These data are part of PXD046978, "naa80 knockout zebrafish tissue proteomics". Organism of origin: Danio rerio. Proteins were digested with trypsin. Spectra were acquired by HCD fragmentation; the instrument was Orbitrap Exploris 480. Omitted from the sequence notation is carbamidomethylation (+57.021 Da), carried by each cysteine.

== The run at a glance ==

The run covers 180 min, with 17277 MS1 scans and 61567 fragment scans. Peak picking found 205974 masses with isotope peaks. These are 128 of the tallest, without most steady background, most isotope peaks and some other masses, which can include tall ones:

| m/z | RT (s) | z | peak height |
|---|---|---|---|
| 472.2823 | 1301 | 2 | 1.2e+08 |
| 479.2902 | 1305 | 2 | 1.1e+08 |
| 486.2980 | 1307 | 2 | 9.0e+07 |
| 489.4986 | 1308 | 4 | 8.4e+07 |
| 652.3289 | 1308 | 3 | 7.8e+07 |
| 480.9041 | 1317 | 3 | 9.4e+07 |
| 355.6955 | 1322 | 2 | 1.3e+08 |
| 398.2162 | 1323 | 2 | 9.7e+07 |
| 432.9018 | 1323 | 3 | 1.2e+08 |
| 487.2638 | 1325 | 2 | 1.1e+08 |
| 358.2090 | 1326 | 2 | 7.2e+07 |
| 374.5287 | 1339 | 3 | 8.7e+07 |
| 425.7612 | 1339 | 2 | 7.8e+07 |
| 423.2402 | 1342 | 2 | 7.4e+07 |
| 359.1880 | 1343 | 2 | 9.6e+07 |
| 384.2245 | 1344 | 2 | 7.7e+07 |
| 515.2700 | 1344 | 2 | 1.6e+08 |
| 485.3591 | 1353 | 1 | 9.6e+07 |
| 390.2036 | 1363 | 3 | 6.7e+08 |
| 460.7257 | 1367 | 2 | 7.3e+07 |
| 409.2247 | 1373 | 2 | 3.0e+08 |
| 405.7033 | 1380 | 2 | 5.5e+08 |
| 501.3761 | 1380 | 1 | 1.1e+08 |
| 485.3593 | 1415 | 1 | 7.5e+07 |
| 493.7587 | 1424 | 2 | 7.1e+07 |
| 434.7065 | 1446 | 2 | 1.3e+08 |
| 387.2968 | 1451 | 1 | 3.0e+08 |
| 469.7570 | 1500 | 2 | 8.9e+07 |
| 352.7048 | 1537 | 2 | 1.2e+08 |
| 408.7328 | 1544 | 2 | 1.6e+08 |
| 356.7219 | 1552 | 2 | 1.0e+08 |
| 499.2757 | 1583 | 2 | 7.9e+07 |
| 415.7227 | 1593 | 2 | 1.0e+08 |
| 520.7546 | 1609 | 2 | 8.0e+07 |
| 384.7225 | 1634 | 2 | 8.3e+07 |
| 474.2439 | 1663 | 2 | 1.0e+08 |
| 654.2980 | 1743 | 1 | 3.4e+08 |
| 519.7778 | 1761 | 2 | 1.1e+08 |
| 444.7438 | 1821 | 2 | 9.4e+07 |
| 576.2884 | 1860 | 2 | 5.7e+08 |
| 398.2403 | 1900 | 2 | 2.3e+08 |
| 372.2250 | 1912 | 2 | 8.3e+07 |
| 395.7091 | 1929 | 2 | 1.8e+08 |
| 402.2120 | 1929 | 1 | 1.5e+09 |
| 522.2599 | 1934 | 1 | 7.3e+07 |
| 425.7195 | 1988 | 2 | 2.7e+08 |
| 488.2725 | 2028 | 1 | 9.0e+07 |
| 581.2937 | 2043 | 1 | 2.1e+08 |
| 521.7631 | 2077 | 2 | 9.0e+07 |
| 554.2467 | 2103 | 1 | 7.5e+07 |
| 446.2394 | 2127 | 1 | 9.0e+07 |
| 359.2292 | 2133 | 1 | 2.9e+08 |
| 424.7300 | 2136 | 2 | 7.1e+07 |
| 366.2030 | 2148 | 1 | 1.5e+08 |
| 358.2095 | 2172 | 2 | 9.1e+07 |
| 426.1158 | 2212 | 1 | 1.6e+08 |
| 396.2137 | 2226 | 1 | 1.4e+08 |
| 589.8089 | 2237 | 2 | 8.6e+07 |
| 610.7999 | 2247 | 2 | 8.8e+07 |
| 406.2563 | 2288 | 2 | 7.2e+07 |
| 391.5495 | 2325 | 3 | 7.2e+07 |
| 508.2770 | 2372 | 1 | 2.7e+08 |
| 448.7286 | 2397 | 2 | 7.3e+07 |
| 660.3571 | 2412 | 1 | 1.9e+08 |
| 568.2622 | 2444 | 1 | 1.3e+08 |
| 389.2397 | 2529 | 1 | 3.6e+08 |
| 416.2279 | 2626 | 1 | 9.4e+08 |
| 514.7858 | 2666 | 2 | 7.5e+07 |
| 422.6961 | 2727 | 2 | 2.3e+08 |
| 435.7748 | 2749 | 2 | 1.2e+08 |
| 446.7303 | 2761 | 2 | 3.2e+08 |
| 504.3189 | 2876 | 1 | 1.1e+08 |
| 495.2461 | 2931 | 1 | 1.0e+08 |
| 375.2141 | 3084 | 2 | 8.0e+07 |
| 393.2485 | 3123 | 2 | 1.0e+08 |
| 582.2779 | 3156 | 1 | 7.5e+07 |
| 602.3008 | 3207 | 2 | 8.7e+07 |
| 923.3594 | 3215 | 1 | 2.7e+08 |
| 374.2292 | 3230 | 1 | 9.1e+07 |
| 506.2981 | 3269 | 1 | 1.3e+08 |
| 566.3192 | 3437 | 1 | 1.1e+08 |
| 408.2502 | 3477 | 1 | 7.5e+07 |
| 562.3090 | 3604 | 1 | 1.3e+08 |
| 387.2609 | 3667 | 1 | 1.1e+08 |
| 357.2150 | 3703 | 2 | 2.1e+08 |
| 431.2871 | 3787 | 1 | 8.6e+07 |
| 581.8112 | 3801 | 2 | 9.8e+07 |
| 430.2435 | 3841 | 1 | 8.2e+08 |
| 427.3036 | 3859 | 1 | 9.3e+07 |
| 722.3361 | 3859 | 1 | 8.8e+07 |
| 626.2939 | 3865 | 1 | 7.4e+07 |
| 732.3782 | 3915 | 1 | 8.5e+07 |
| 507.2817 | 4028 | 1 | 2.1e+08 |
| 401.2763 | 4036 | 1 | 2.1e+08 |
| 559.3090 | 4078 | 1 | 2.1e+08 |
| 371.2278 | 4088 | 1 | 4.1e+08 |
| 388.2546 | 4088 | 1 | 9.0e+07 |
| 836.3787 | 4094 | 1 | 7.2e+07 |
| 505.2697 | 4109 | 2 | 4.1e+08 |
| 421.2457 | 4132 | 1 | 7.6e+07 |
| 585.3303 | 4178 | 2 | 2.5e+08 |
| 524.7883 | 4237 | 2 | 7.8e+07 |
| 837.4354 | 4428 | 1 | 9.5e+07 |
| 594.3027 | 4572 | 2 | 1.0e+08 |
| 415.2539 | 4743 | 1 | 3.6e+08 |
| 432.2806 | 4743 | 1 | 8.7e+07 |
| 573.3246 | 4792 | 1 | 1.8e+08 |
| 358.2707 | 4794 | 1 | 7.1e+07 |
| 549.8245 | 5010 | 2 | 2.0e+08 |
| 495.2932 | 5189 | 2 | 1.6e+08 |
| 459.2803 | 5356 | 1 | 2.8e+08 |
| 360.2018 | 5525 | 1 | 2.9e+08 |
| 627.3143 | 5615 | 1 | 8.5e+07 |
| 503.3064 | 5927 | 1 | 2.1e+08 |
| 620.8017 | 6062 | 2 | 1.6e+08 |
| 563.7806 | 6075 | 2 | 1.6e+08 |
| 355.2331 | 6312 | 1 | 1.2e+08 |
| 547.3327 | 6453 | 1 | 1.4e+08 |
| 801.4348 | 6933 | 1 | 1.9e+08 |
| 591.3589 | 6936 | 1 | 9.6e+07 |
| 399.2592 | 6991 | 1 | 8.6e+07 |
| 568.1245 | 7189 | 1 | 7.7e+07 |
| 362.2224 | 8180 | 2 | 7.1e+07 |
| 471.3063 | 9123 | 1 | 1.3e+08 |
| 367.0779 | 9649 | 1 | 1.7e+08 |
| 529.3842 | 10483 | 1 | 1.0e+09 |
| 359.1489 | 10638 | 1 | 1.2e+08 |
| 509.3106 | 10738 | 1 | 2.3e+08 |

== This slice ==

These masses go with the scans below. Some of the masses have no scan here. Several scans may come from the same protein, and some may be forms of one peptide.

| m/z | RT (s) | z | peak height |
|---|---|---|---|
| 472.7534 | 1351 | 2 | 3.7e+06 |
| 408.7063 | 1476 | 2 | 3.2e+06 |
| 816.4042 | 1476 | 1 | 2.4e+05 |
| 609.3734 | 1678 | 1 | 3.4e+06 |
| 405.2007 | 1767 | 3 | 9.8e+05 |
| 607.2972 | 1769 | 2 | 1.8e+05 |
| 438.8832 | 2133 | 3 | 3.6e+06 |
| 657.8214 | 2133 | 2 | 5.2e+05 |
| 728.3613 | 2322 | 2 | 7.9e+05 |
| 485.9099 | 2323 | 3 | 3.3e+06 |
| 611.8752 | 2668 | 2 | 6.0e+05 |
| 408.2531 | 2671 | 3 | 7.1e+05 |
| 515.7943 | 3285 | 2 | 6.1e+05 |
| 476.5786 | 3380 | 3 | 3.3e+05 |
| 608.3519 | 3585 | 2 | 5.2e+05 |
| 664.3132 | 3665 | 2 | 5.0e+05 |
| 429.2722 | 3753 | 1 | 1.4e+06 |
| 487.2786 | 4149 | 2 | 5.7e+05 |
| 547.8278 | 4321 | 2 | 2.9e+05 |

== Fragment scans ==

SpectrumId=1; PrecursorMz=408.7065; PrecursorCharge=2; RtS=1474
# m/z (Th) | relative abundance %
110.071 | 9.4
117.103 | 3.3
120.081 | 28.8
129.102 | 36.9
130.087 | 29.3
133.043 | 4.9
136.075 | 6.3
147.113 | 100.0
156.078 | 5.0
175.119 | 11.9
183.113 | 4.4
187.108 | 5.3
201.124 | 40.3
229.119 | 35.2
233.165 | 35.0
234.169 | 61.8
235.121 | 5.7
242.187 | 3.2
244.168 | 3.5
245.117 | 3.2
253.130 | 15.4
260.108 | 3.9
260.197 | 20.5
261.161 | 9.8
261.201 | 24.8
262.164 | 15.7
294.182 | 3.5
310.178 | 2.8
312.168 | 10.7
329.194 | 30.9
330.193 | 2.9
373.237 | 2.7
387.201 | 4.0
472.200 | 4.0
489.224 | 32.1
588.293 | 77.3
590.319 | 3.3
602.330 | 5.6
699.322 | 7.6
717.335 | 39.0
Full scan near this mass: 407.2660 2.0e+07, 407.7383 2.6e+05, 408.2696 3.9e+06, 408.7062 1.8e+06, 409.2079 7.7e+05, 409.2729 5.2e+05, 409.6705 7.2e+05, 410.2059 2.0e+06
Identified fragments: immonium C(cam) 133.04, y1 175.12, a2 201.12, b2 229.12, y4²⁺ 245.12, b3-H2O 310.18, y3-NH3 312.17, y3 329.19, y4-NH3 472.20, y4 489.22, y5 588.29, y6-H2O 699.32, y6 717.34
Top hit: VEVCPGR
Probability correct: 95%
Alternatives: none close
Source protein: Aminoacylase-1 isoform X1 (acy1, A0AC58IDX9)

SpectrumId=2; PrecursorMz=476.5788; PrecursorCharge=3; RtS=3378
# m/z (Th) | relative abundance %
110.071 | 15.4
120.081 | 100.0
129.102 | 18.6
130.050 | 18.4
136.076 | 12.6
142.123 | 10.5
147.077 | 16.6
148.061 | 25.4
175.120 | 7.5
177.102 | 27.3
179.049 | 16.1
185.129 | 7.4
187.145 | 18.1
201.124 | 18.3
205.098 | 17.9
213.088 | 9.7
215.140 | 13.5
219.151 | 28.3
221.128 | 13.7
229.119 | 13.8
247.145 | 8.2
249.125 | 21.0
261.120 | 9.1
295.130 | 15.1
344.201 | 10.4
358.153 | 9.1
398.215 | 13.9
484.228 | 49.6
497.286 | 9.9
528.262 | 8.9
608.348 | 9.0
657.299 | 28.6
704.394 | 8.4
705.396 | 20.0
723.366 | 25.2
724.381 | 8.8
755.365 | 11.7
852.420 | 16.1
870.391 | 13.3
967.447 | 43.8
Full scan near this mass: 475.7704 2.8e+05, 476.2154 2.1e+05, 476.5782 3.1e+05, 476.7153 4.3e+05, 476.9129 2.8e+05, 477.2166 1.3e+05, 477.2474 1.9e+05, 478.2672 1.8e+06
Identified fragments: immonium H 110.07, immonium F 120.08, y1-H2O 129.10, a2 187.15, b2 215.14, b3-H2O 344.20, y4 398.22, y9²⁺ 484.23, y5 497.29, y7 755.37, y8 870.39, y9 967.45
Top hit: LTFVPDEEVGGHK
Probability correct: 99%
Alternatives: none close
Source protein: Aminoacylase-1 isoform X1 (acy1, A0AC58IDX9)

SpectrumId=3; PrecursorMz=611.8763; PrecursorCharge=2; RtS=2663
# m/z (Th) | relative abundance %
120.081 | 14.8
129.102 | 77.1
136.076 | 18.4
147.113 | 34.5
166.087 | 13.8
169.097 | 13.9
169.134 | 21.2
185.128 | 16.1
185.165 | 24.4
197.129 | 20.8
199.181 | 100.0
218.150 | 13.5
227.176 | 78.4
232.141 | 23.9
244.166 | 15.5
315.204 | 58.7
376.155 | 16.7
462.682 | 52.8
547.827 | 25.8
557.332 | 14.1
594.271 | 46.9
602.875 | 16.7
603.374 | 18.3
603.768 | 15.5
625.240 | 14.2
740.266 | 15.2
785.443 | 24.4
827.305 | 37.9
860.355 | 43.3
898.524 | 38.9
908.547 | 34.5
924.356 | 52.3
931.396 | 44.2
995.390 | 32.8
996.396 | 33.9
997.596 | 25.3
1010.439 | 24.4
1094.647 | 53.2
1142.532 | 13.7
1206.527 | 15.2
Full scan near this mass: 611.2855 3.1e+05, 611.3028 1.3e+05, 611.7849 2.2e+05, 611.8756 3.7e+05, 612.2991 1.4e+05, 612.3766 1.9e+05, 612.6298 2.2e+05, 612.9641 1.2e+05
Identified fragments: y1-H2O 129.10, y1 147.11, y2 218.15, y3 315.20, y10²⁺ 547.83, y5 557.33, precursor-H2O²⁺ 602.88, precursor-H2O²⁺ iso1 603.37, y7 785.44, y8 898.52, b8 908.55, y9 997.60, y10 1094.65
Top hit: KPVIEVIEPAK
Probability correct: 99%
Alternatives: none close
Source protein: Alpha-mannosidase 2C1 (man2c1, A0A8M3B7A6)

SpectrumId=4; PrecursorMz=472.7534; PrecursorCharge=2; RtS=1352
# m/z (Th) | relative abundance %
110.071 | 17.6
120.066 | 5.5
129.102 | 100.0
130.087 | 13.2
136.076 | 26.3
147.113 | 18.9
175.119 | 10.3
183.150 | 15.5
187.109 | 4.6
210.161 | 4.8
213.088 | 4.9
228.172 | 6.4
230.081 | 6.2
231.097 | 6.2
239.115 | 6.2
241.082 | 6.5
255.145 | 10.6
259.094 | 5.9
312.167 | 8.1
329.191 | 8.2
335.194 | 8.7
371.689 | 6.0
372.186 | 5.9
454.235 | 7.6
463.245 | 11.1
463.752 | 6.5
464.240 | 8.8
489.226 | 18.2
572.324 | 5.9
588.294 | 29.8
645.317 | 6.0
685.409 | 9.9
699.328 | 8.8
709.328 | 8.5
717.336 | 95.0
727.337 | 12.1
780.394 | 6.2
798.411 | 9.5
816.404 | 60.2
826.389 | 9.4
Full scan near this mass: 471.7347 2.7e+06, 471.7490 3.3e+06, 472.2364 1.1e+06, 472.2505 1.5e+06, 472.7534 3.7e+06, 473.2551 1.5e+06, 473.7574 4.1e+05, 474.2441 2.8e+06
Compared with scan 1, this peptide measures about 128.09 Da heavier. The peaks in common include that scan's y1, y3, y4, y5 and y6.
Identified fragments: y1 175.12, b2-H2O 210.16, b2 228.17, y3-NH3 312.17, y3 329.19, precursor-H2O²⁺ 463.75, precursor-NH3²⁺ 464.24, y4 489.23, y5 588.29, y6-H2O 699.33, y6 717.34, y7 816.40
Top hit: KVEVCPGR
Probability correct: 99%
Alternatives: none close
Source protein: Aminoacylase-1 isoform X1 (acy1, A0AC58IDX9)

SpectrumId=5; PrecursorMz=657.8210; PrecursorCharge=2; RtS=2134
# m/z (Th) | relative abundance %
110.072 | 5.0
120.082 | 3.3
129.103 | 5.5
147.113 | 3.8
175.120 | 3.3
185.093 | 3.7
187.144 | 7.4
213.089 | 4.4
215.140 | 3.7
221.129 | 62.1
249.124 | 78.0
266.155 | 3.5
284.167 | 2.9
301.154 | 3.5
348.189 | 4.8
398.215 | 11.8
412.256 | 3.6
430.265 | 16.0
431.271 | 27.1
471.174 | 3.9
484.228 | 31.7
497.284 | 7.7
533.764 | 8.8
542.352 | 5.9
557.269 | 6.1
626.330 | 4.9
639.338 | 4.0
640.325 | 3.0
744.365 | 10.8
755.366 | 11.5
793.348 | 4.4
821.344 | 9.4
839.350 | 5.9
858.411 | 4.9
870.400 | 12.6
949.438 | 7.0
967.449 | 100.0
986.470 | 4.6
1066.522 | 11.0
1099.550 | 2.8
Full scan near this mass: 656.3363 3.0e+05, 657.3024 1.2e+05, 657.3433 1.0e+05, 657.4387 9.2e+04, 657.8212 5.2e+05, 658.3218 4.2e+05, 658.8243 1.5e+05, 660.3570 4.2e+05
Compared with scan 2, this peptide measures about 113.09 Da lighter. Shared peaks include scan 2's y4, y5, y7, y8, y9 and y9²⁺.
Identified fragments: immonium H 110.07, immonium F 120.08, y1-H2O 129.10, y1 147.11, internal-PD-CO 185.09, internal-PD 213.09, a2 221.13, b2 249.12, y2 284.17, b3 348.19, y4 398.22, internal-PDEE 471.17, y9²⁺ 484.23, y5 497.28, y10²⁺ 533.76, y6 626.33, y7 755.37, y8 870.40, y9-H2O 949.44, y9 967.45, y10 1066.52
Top hit: TFVPDEEVGGHK
Probability correct: 99%
Alternatives: none close
Source protein: Aminoacylase-1 isoform X1 (acy1, A0AC58IDX9)

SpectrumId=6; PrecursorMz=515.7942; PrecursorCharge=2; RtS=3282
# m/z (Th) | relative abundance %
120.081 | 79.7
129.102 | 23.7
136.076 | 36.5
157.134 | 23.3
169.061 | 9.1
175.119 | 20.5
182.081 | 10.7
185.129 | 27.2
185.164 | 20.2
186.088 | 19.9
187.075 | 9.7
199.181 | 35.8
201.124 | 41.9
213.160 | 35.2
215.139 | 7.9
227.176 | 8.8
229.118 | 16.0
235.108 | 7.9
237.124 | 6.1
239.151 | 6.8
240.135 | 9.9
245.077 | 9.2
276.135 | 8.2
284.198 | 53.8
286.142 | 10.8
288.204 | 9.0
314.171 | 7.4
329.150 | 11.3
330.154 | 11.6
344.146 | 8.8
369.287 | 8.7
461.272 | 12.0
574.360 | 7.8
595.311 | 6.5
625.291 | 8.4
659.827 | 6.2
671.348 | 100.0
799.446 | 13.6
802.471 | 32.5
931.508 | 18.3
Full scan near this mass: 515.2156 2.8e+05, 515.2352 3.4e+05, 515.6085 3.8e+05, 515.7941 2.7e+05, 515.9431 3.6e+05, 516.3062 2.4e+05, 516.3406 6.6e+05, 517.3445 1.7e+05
Identified fragments: y1-H2O 129.10, a2 201.12, b2 229.12, b3 344.15, y4 461.27, y5 574.36, y7 802.47, y8 931.51
Top hit: VEDLINTVK
Probability correct: 99%
Alternatives: none close
Source protein: Alpha-mannosidase 2C1 (man2c1, A0A8M3B7A6)

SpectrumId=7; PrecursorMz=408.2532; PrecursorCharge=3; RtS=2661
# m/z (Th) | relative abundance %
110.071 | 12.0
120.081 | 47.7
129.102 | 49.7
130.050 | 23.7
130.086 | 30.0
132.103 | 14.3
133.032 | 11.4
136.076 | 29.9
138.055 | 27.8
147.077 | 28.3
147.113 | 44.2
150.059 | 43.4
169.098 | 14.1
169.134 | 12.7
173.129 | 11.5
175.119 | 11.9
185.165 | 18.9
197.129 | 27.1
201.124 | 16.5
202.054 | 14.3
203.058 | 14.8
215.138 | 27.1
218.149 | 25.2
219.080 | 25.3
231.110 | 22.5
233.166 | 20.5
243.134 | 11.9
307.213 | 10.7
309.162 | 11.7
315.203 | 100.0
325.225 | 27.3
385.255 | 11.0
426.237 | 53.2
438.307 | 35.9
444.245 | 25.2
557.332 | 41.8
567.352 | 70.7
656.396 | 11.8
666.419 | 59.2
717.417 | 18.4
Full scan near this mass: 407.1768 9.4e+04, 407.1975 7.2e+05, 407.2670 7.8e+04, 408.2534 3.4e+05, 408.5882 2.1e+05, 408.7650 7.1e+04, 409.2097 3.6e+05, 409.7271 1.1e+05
The same neutral mass as scan 3, in a different charge state and at about the same time. The peaks in common include that scan's y1, y2, y3 and y5.
Identified fragments: y1-H2O 129.10, y1-NH3 130.09, y1 147.11, internal-PA 169.10, internal-PV-CO 169.13, internal-PV 197.13, y2-NH3 201.12, internal-IE-CO 215.14, y2 218.15, internal-IE 243.13, b3-H2O 307.21, y3 315.20, b3 325.23, y4-H2O 426.24, b4 438.31, y4 444.25, y5 557.33, b5 567.35, y6 656.40, b6 666.42
Top hit: KPVIEVIEPAK
Probability correct: 99%
Alternatives: none close
Source protein: Alpha-mannosidase 2C1 (man2c1, A0A8M3B7A6)

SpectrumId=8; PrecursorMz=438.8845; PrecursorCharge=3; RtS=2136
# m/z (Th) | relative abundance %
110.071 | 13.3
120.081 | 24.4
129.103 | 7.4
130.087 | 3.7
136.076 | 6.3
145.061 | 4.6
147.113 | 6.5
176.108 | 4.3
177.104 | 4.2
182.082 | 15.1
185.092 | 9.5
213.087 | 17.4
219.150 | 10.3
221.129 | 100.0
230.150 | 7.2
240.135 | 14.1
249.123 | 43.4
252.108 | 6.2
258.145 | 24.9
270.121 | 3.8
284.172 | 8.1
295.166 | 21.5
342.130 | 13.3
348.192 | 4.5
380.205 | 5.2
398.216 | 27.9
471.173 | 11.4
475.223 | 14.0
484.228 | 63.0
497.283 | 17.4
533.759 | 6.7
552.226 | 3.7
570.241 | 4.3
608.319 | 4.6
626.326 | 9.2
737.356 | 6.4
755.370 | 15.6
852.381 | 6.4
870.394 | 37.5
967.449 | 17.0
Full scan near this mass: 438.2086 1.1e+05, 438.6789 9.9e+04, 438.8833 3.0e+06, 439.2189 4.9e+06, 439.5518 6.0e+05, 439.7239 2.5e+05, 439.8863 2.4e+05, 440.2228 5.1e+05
The same neutral mass as scan 5, in a different charge state and at about the same time. The peaks in common include that scan's y4, y5, y6, y7, y8, y9, y9²⁺ and y10²⁺.
Identified fragments: immonium H 110.07, immonium F 120.08, y1-H2O 129.10, y1-NH3 130.09, y1 147.11, internal-PD-CO 185.09, internal-PD 213.09, a2 221.13, b2 249.12, internal-GGH 252.11, y2 284.17, internal-PDE 342.13, b3 348.19, y4-H2O 380.21, y4 398.22, internal-PDEE 471.17, y9-H2O²⁺ 475.22, y9²⁺ 484.23, y5 497.28, y10²⁺ 533.76, internal-PDEEV 570.24, y6-H2O 608.32, y6 626.33, y7-H2O 737.36, y7 755.37, y8-H2O 852.38, y8 870.39, y9 967.45
Top hit: TFVPDEEVGGHK
Probability correct: 99%
Alternatives: none close
Source protein: Aminoacylase-1 isoform X1 (acy1, A0AC58IDX9)

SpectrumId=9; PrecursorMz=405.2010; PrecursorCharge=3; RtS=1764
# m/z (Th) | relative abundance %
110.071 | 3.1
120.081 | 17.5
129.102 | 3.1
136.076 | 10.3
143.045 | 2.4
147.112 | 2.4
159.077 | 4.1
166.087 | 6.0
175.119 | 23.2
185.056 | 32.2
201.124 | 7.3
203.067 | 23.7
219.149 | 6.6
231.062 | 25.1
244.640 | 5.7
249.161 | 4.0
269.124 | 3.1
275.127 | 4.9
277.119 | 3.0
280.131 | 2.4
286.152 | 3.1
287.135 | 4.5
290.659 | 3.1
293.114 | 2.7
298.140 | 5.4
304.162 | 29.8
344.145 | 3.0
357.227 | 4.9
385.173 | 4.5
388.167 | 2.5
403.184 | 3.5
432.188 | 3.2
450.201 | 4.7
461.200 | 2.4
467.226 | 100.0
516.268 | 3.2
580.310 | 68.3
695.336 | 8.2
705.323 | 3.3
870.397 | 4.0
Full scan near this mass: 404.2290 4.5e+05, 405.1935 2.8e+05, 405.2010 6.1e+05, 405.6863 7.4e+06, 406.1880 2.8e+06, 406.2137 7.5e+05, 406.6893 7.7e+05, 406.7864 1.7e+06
Identified fragments: immonium Y 136.08, y1 175.12, internal-SD-H2O 185.06, b2 201.12, internal-SD 203.07, y2-H2O 286.15, y2-NH3 287.14, internal-YE 293.11, y2 304.16, b4-H2O 385.17, b4 403.18, y3-NH3 450.20, y3 467.23, b5 516.27
Top hit: SLSDIMVYER with an M+1 precursor
Probability correct: 85%
Alternatives: none close

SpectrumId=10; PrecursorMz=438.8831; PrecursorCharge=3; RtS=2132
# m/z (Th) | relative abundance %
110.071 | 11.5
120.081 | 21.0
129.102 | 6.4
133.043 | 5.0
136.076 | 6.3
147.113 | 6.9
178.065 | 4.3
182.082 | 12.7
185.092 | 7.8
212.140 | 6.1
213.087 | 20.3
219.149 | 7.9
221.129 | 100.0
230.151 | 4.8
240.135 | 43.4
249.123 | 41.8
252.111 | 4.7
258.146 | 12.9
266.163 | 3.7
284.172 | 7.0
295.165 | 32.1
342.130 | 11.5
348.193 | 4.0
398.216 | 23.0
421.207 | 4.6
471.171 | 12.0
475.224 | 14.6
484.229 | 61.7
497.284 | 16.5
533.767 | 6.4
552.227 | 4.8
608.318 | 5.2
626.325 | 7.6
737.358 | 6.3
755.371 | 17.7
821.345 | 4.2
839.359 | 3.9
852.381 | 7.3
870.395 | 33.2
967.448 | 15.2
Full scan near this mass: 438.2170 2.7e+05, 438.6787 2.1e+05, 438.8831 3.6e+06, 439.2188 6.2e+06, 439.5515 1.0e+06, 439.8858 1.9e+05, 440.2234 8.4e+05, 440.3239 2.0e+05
The same neutral mass as scan 5, in a different charge state and at about the same time. Recurring here: scan 5's y4, y5, y6, y7, y8, y9, y9²⁺ and y10²⁺.
Identified fragments: immonium H 110.07, immonium F 120.08, y1-H2O 129.10, y1 147.11, internal-PD-CO 185.09, internal-PD 213.09, a2 221.13, b2 249.12, internal-GGH 252.11, y2-H2O 266.16, y2 284.17, internal-PDE 342.13, b3 348.19, y4 398.22, internal-PDEE 471.17, y9-H2O²⁺ 475.22, y9²⁺ 484.23, y5 497.28, y10²⁺ 533.77, y6-H2O 608.32, y6 626.33, y7-H2O 737.36, y7 755.37, y8-H2O 852.38, y8 870.40, y9 967.45
Top hit: TFVPDEEVGGHK
Probability correct: 99%
Alternatives: none close
Source protein: Aminoacylase-1 isoform X1 (acy1, A0AC58IDX9)

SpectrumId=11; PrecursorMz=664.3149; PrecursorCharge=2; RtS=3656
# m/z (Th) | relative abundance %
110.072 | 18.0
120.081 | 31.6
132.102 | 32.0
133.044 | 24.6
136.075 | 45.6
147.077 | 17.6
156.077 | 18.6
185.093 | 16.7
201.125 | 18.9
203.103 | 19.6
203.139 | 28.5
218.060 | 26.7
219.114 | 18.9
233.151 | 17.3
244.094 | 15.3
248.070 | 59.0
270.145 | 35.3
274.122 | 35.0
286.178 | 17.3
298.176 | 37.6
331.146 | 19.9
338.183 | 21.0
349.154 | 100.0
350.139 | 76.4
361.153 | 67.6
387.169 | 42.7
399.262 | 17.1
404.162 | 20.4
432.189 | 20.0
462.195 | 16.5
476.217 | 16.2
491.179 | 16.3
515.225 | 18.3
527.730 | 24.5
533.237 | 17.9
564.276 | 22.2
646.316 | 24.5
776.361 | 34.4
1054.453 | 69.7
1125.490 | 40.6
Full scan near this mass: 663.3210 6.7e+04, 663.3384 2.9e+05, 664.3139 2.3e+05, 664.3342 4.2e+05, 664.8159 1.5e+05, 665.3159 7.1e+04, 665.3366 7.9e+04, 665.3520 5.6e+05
Identified fragments: immonium H 110.07, y1 132.10, immonium Y 136.08, b2 201.13, y2 203.14, b3 338.18, internal-YDA 350.14, internal-PDYD 491.18, b9²⁺ 527.73, b5 564.28, b7 776.36, b9 1054.45, b10 1125.49
Top hit: TVHPEPDYDAAL
Probability correct: 99%
Alternatives: none close
Source protein: Aminoacylase-1 isoform X1 (acy1, A0AC58IDX9)

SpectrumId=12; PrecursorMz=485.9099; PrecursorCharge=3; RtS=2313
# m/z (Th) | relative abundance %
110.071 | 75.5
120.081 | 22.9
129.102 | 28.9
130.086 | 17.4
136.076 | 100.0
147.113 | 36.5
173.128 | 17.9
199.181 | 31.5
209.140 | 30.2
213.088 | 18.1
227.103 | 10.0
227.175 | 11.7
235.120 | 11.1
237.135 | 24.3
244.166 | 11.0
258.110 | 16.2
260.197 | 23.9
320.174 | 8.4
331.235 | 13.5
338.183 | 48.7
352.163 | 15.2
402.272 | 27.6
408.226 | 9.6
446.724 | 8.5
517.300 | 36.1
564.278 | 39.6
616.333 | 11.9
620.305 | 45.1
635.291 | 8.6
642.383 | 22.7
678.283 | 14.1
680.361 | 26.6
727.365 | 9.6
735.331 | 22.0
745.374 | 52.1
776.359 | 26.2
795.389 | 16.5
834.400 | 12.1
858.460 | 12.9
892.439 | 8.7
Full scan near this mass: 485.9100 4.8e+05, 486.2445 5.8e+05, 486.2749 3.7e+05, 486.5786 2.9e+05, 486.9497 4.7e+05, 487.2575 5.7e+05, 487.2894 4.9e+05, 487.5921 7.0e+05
Compared with scan 11, this peptide measures about 128.09 Da heavier. The peaks in common include that scan's b3, b5 and b7. Shifted by that mass: that scan's y1 to 260.20 (y2 here), y2 to 331.24 (y3 here).
Identified fragments: immonium H 110.07, y1-H2O 129.10, y1-NH3 130.09, immonium Y 136.08, y1 147.11, a2 173.13, internal-VH-CO 209.14, internal-PD 213.09, internal-PE 227.10, internal-HP 235.12, internal-VH 237.14, internal-DAA 258.11, y2 260.20, b3-H2O 320.17, y3 331.24, b3 338.18, y4 402.27, y8²⁺ 446.72, y5 517.30, b5 564.28, y6 680.36, b7 776.36, y7 795.39, y8 892.44
Top hit: TVHPEPDYDAALK
Probability correct: 99%
Alternatives: none close
Source protein: Aminoacylase-1 isoform X1 (acy1, A0AC58IDX9)

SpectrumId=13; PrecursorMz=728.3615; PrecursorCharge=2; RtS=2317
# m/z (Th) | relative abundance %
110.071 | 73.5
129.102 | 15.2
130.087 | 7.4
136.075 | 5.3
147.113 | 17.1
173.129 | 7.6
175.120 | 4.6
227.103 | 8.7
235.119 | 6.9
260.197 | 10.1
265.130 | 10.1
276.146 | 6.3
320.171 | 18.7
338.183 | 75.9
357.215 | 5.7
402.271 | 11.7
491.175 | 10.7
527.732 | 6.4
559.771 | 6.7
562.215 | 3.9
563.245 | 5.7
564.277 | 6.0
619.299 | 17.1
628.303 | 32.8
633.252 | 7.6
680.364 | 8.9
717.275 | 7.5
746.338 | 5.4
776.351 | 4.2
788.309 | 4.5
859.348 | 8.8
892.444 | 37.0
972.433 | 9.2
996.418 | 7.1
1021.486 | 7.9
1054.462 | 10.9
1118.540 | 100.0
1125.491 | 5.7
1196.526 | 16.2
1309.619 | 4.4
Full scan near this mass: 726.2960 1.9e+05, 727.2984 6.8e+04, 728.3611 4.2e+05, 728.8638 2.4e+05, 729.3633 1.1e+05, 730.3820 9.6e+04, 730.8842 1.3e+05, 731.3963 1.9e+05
The same neutral mass as scan 12, at another charge and at about the same time. The peaks in common include scan 12's b3, b5, b7, y1, y2, y4, y6 and y8.
Identified fragments: immonium H 110.07, y1-H2O 129.10, y1-NH3 130.09, immonium Y 136.08, y1 147.11, a2 173.13, internal-PE 227.10, internal-HP 235.12, y2 260.20, b3-H2O 320.17, b3 338.18, y4 402.27, internal-PDYD 491.18, b9²⁺ 527.73, y10²⁺ 559.77, internal-PDYDA 562.22, b10²⁺ 563.25, b5 564.28, y11-H2O²⁺ 619.30, y11²⁺ 628.30, internal-PDYDAA 633.25, y6 680.36, internal-PEPDYD 717.28, b7 776.35, y8 892.44, y9 1021.49, b9 1054.46, y10 1118.54, b10 1125.49, b11 1196.53, b12 1309.62
Top hit: TVHPEPDYDAALK
Probability correct: 99%
Alternatives: none close
Source protein: Aminoacylase-1 isoform X1 (acy1, A0AC58IDX9)

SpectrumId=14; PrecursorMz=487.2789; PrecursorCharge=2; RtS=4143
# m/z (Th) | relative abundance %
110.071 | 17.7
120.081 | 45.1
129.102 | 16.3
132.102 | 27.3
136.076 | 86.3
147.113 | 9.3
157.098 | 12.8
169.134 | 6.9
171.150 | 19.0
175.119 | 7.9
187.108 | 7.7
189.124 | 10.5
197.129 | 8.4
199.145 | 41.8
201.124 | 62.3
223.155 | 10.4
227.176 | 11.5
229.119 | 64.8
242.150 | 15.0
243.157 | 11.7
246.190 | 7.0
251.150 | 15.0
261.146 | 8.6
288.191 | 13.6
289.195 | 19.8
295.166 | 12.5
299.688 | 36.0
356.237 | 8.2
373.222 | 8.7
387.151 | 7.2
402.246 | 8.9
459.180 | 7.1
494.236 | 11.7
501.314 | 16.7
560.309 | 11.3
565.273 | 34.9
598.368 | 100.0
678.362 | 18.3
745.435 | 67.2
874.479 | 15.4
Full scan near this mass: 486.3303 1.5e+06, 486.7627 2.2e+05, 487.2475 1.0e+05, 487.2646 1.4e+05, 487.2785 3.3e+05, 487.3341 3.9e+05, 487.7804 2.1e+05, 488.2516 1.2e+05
Identified fragments: immonium F 120.08, internal-PV-CO 169.13, y1 175.12, internal-PV 197.13, a2 201.12, b2 229.12, y5²⁺ 299.69, y6²⁺ 373.22, y3 402.25, y4 501.31, y5 598.37, y6 745.44, y7 874.48
Top hit: VEFPVQVR
Probability correct: 95%
Alternatives: none close
Source protein: Alpha-mannosidase 2C1 (man2c1, A0A8M3B7A6)

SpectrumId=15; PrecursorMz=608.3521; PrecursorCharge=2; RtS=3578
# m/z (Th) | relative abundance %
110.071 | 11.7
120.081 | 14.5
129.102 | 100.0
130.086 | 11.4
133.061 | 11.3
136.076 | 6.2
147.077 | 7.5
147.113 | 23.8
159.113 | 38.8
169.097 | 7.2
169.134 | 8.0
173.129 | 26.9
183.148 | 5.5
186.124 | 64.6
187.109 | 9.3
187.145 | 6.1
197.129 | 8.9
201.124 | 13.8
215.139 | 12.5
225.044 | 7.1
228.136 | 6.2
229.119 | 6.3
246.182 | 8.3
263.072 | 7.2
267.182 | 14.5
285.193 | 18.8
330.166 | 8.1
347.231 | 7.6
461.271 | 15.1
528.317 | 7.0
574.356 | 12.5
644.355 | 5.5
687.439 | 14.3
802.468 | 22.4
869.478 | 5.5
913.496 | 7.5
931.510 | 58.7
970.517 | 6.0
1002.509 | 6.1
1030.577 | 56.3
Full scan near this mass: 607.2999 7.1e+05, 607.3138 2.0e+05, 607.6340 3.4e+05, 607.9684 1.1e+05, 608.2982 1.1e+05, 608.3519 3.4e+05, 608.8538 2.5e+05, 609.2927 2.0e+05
Compared with scan 6, this peptide measures about 185.12 Da heavier. Recurring here: scan 6's y4, y5, y7 and y8.
Identified fragments: y1-H2O 129.10, y1-NH3 130.09, y1 147.11, b2-NH3 169.10, internal-TV-CO 173.13, b2 186.12, internal-TV 201.12, internal-IN 228.14, internal-VE 229.12, y2 246.18, b3-H2O 267.18, b3 285.19, y3 347.23, y4 461.27, y5 574.36, y6 687.44, y7 802.47, b8 869.48, y8-H2O 913.50, y8 931.51, b9 970.52, y9 1030.58
Top hit: GKVEDLINTVK
Probability correct: 99%
Alternatives: none close
Source protein: Alpha-mannosidase 2C1 (man2c1, A0A8M3B7A6)

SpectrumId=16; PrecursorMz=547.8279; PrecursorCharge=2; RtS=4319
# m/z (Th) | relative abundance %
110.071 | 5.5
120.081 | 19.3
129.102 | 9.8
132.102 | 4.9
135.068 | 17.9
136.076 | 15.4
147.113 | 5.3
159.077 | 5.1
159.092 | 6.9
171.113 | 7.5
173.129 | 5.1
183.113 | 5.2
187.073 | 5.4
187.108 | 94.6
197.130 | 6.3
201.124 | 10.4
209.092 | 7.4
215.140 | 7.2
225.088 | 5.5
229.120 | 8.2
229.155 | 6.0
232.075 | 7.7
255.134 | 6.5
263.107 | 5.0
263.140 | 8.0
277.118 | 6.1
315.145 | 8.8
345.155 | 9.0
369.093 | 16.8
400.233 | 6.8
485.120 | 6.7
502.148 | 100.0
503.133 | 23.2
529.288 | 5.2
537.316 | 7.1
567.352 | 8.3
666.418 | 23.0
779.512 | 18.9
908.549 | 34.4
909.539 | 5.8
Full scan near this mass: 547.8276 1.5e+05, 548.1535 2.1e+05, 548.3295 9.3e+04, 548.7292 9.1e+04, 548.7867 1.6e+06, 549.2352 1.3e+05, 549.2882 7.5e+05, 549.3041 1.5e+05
Against scan 7, the neutral mass is about 128.10 Da lighter. The peaks in common include that scan's b5 and b6. Moved by the same mass: scan 7's y3 to 187.11 (y2 here).
Identified fragments: y2 187.11, b5 567.35, b6 666.42, b7 779.51, b8 908.55
Top hit: KPVIEVIEPA
Probability correct: 75%
Alternatives: none close
Source protein: Alpha-mannosidase 2C1 (man2c1, A0A8M3B7A6), if the peptide is right

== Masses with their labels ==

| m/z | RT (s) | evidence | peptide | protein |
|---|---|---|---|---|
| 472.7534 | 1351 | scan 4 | KVEVCPGR | acy1 |
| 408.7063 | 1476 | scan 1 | VEVCPGR | acy1 |
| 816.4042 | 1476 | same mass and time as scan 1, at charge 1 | VEVCPGR | acy1 |
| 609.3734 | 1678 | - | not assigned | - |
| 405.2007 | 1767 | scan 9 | SLSDIMVYER with an M+1 precursor | - |
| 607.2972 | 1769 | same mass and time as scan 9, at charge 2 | SLSDIMVYER with an M+1 precursor | - |
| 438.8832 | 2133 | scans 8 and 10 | TFVPDEEVGGHK | acy1 |
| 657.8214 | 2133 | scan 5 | TFVPDEEVGGHK | acy1 |
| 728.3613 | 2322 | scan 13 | TVHPEPDYDAALK | acy1 |
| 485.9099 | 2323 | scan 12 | TVHPEPDYDAALK | acy1 |
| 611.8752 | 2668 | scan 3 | KPVIEVIEPAK | man2c1 |
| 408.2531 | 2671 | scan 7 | KPVIEVIEPAK | man2c1 |
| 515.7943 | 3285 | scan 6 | VEDLINTVK | man2c1 |
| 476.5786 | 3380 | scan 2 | LTFVPDEEVGGHK | acy1 |
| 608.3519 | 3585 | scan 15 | GKVEDLINTVK | man2c1 |
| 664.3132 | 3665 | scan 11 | TVHPEPDYDAAL | acy1 |
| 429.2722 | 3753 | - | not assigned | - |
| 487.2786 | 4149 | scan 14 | VEFPVQVR | man2c1 |
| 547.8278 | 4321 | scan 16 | KPVIEVIEPA (uncertain) | man2c1, if the peptide is right |

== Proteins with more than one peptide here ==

- Scans 1, 2, 4, 5, 8, 10, 11, 12 and 13: 6 peptides of Aminoacylase-1 isoform X1 (acy1, A0AC58IDX9). These scans cover residues 43-55, 70-77 and 160-172 of its 427 residues.
- Scans 3, 6, 7, 14 and 15: 4 peptides of Alpha-mannosidase 2C1 (man2c1, A0A8M3B7A6). These scans cover residues 444-454, 753-763 and 816-823 of its 1034 residues. Scan 16 may belong here too.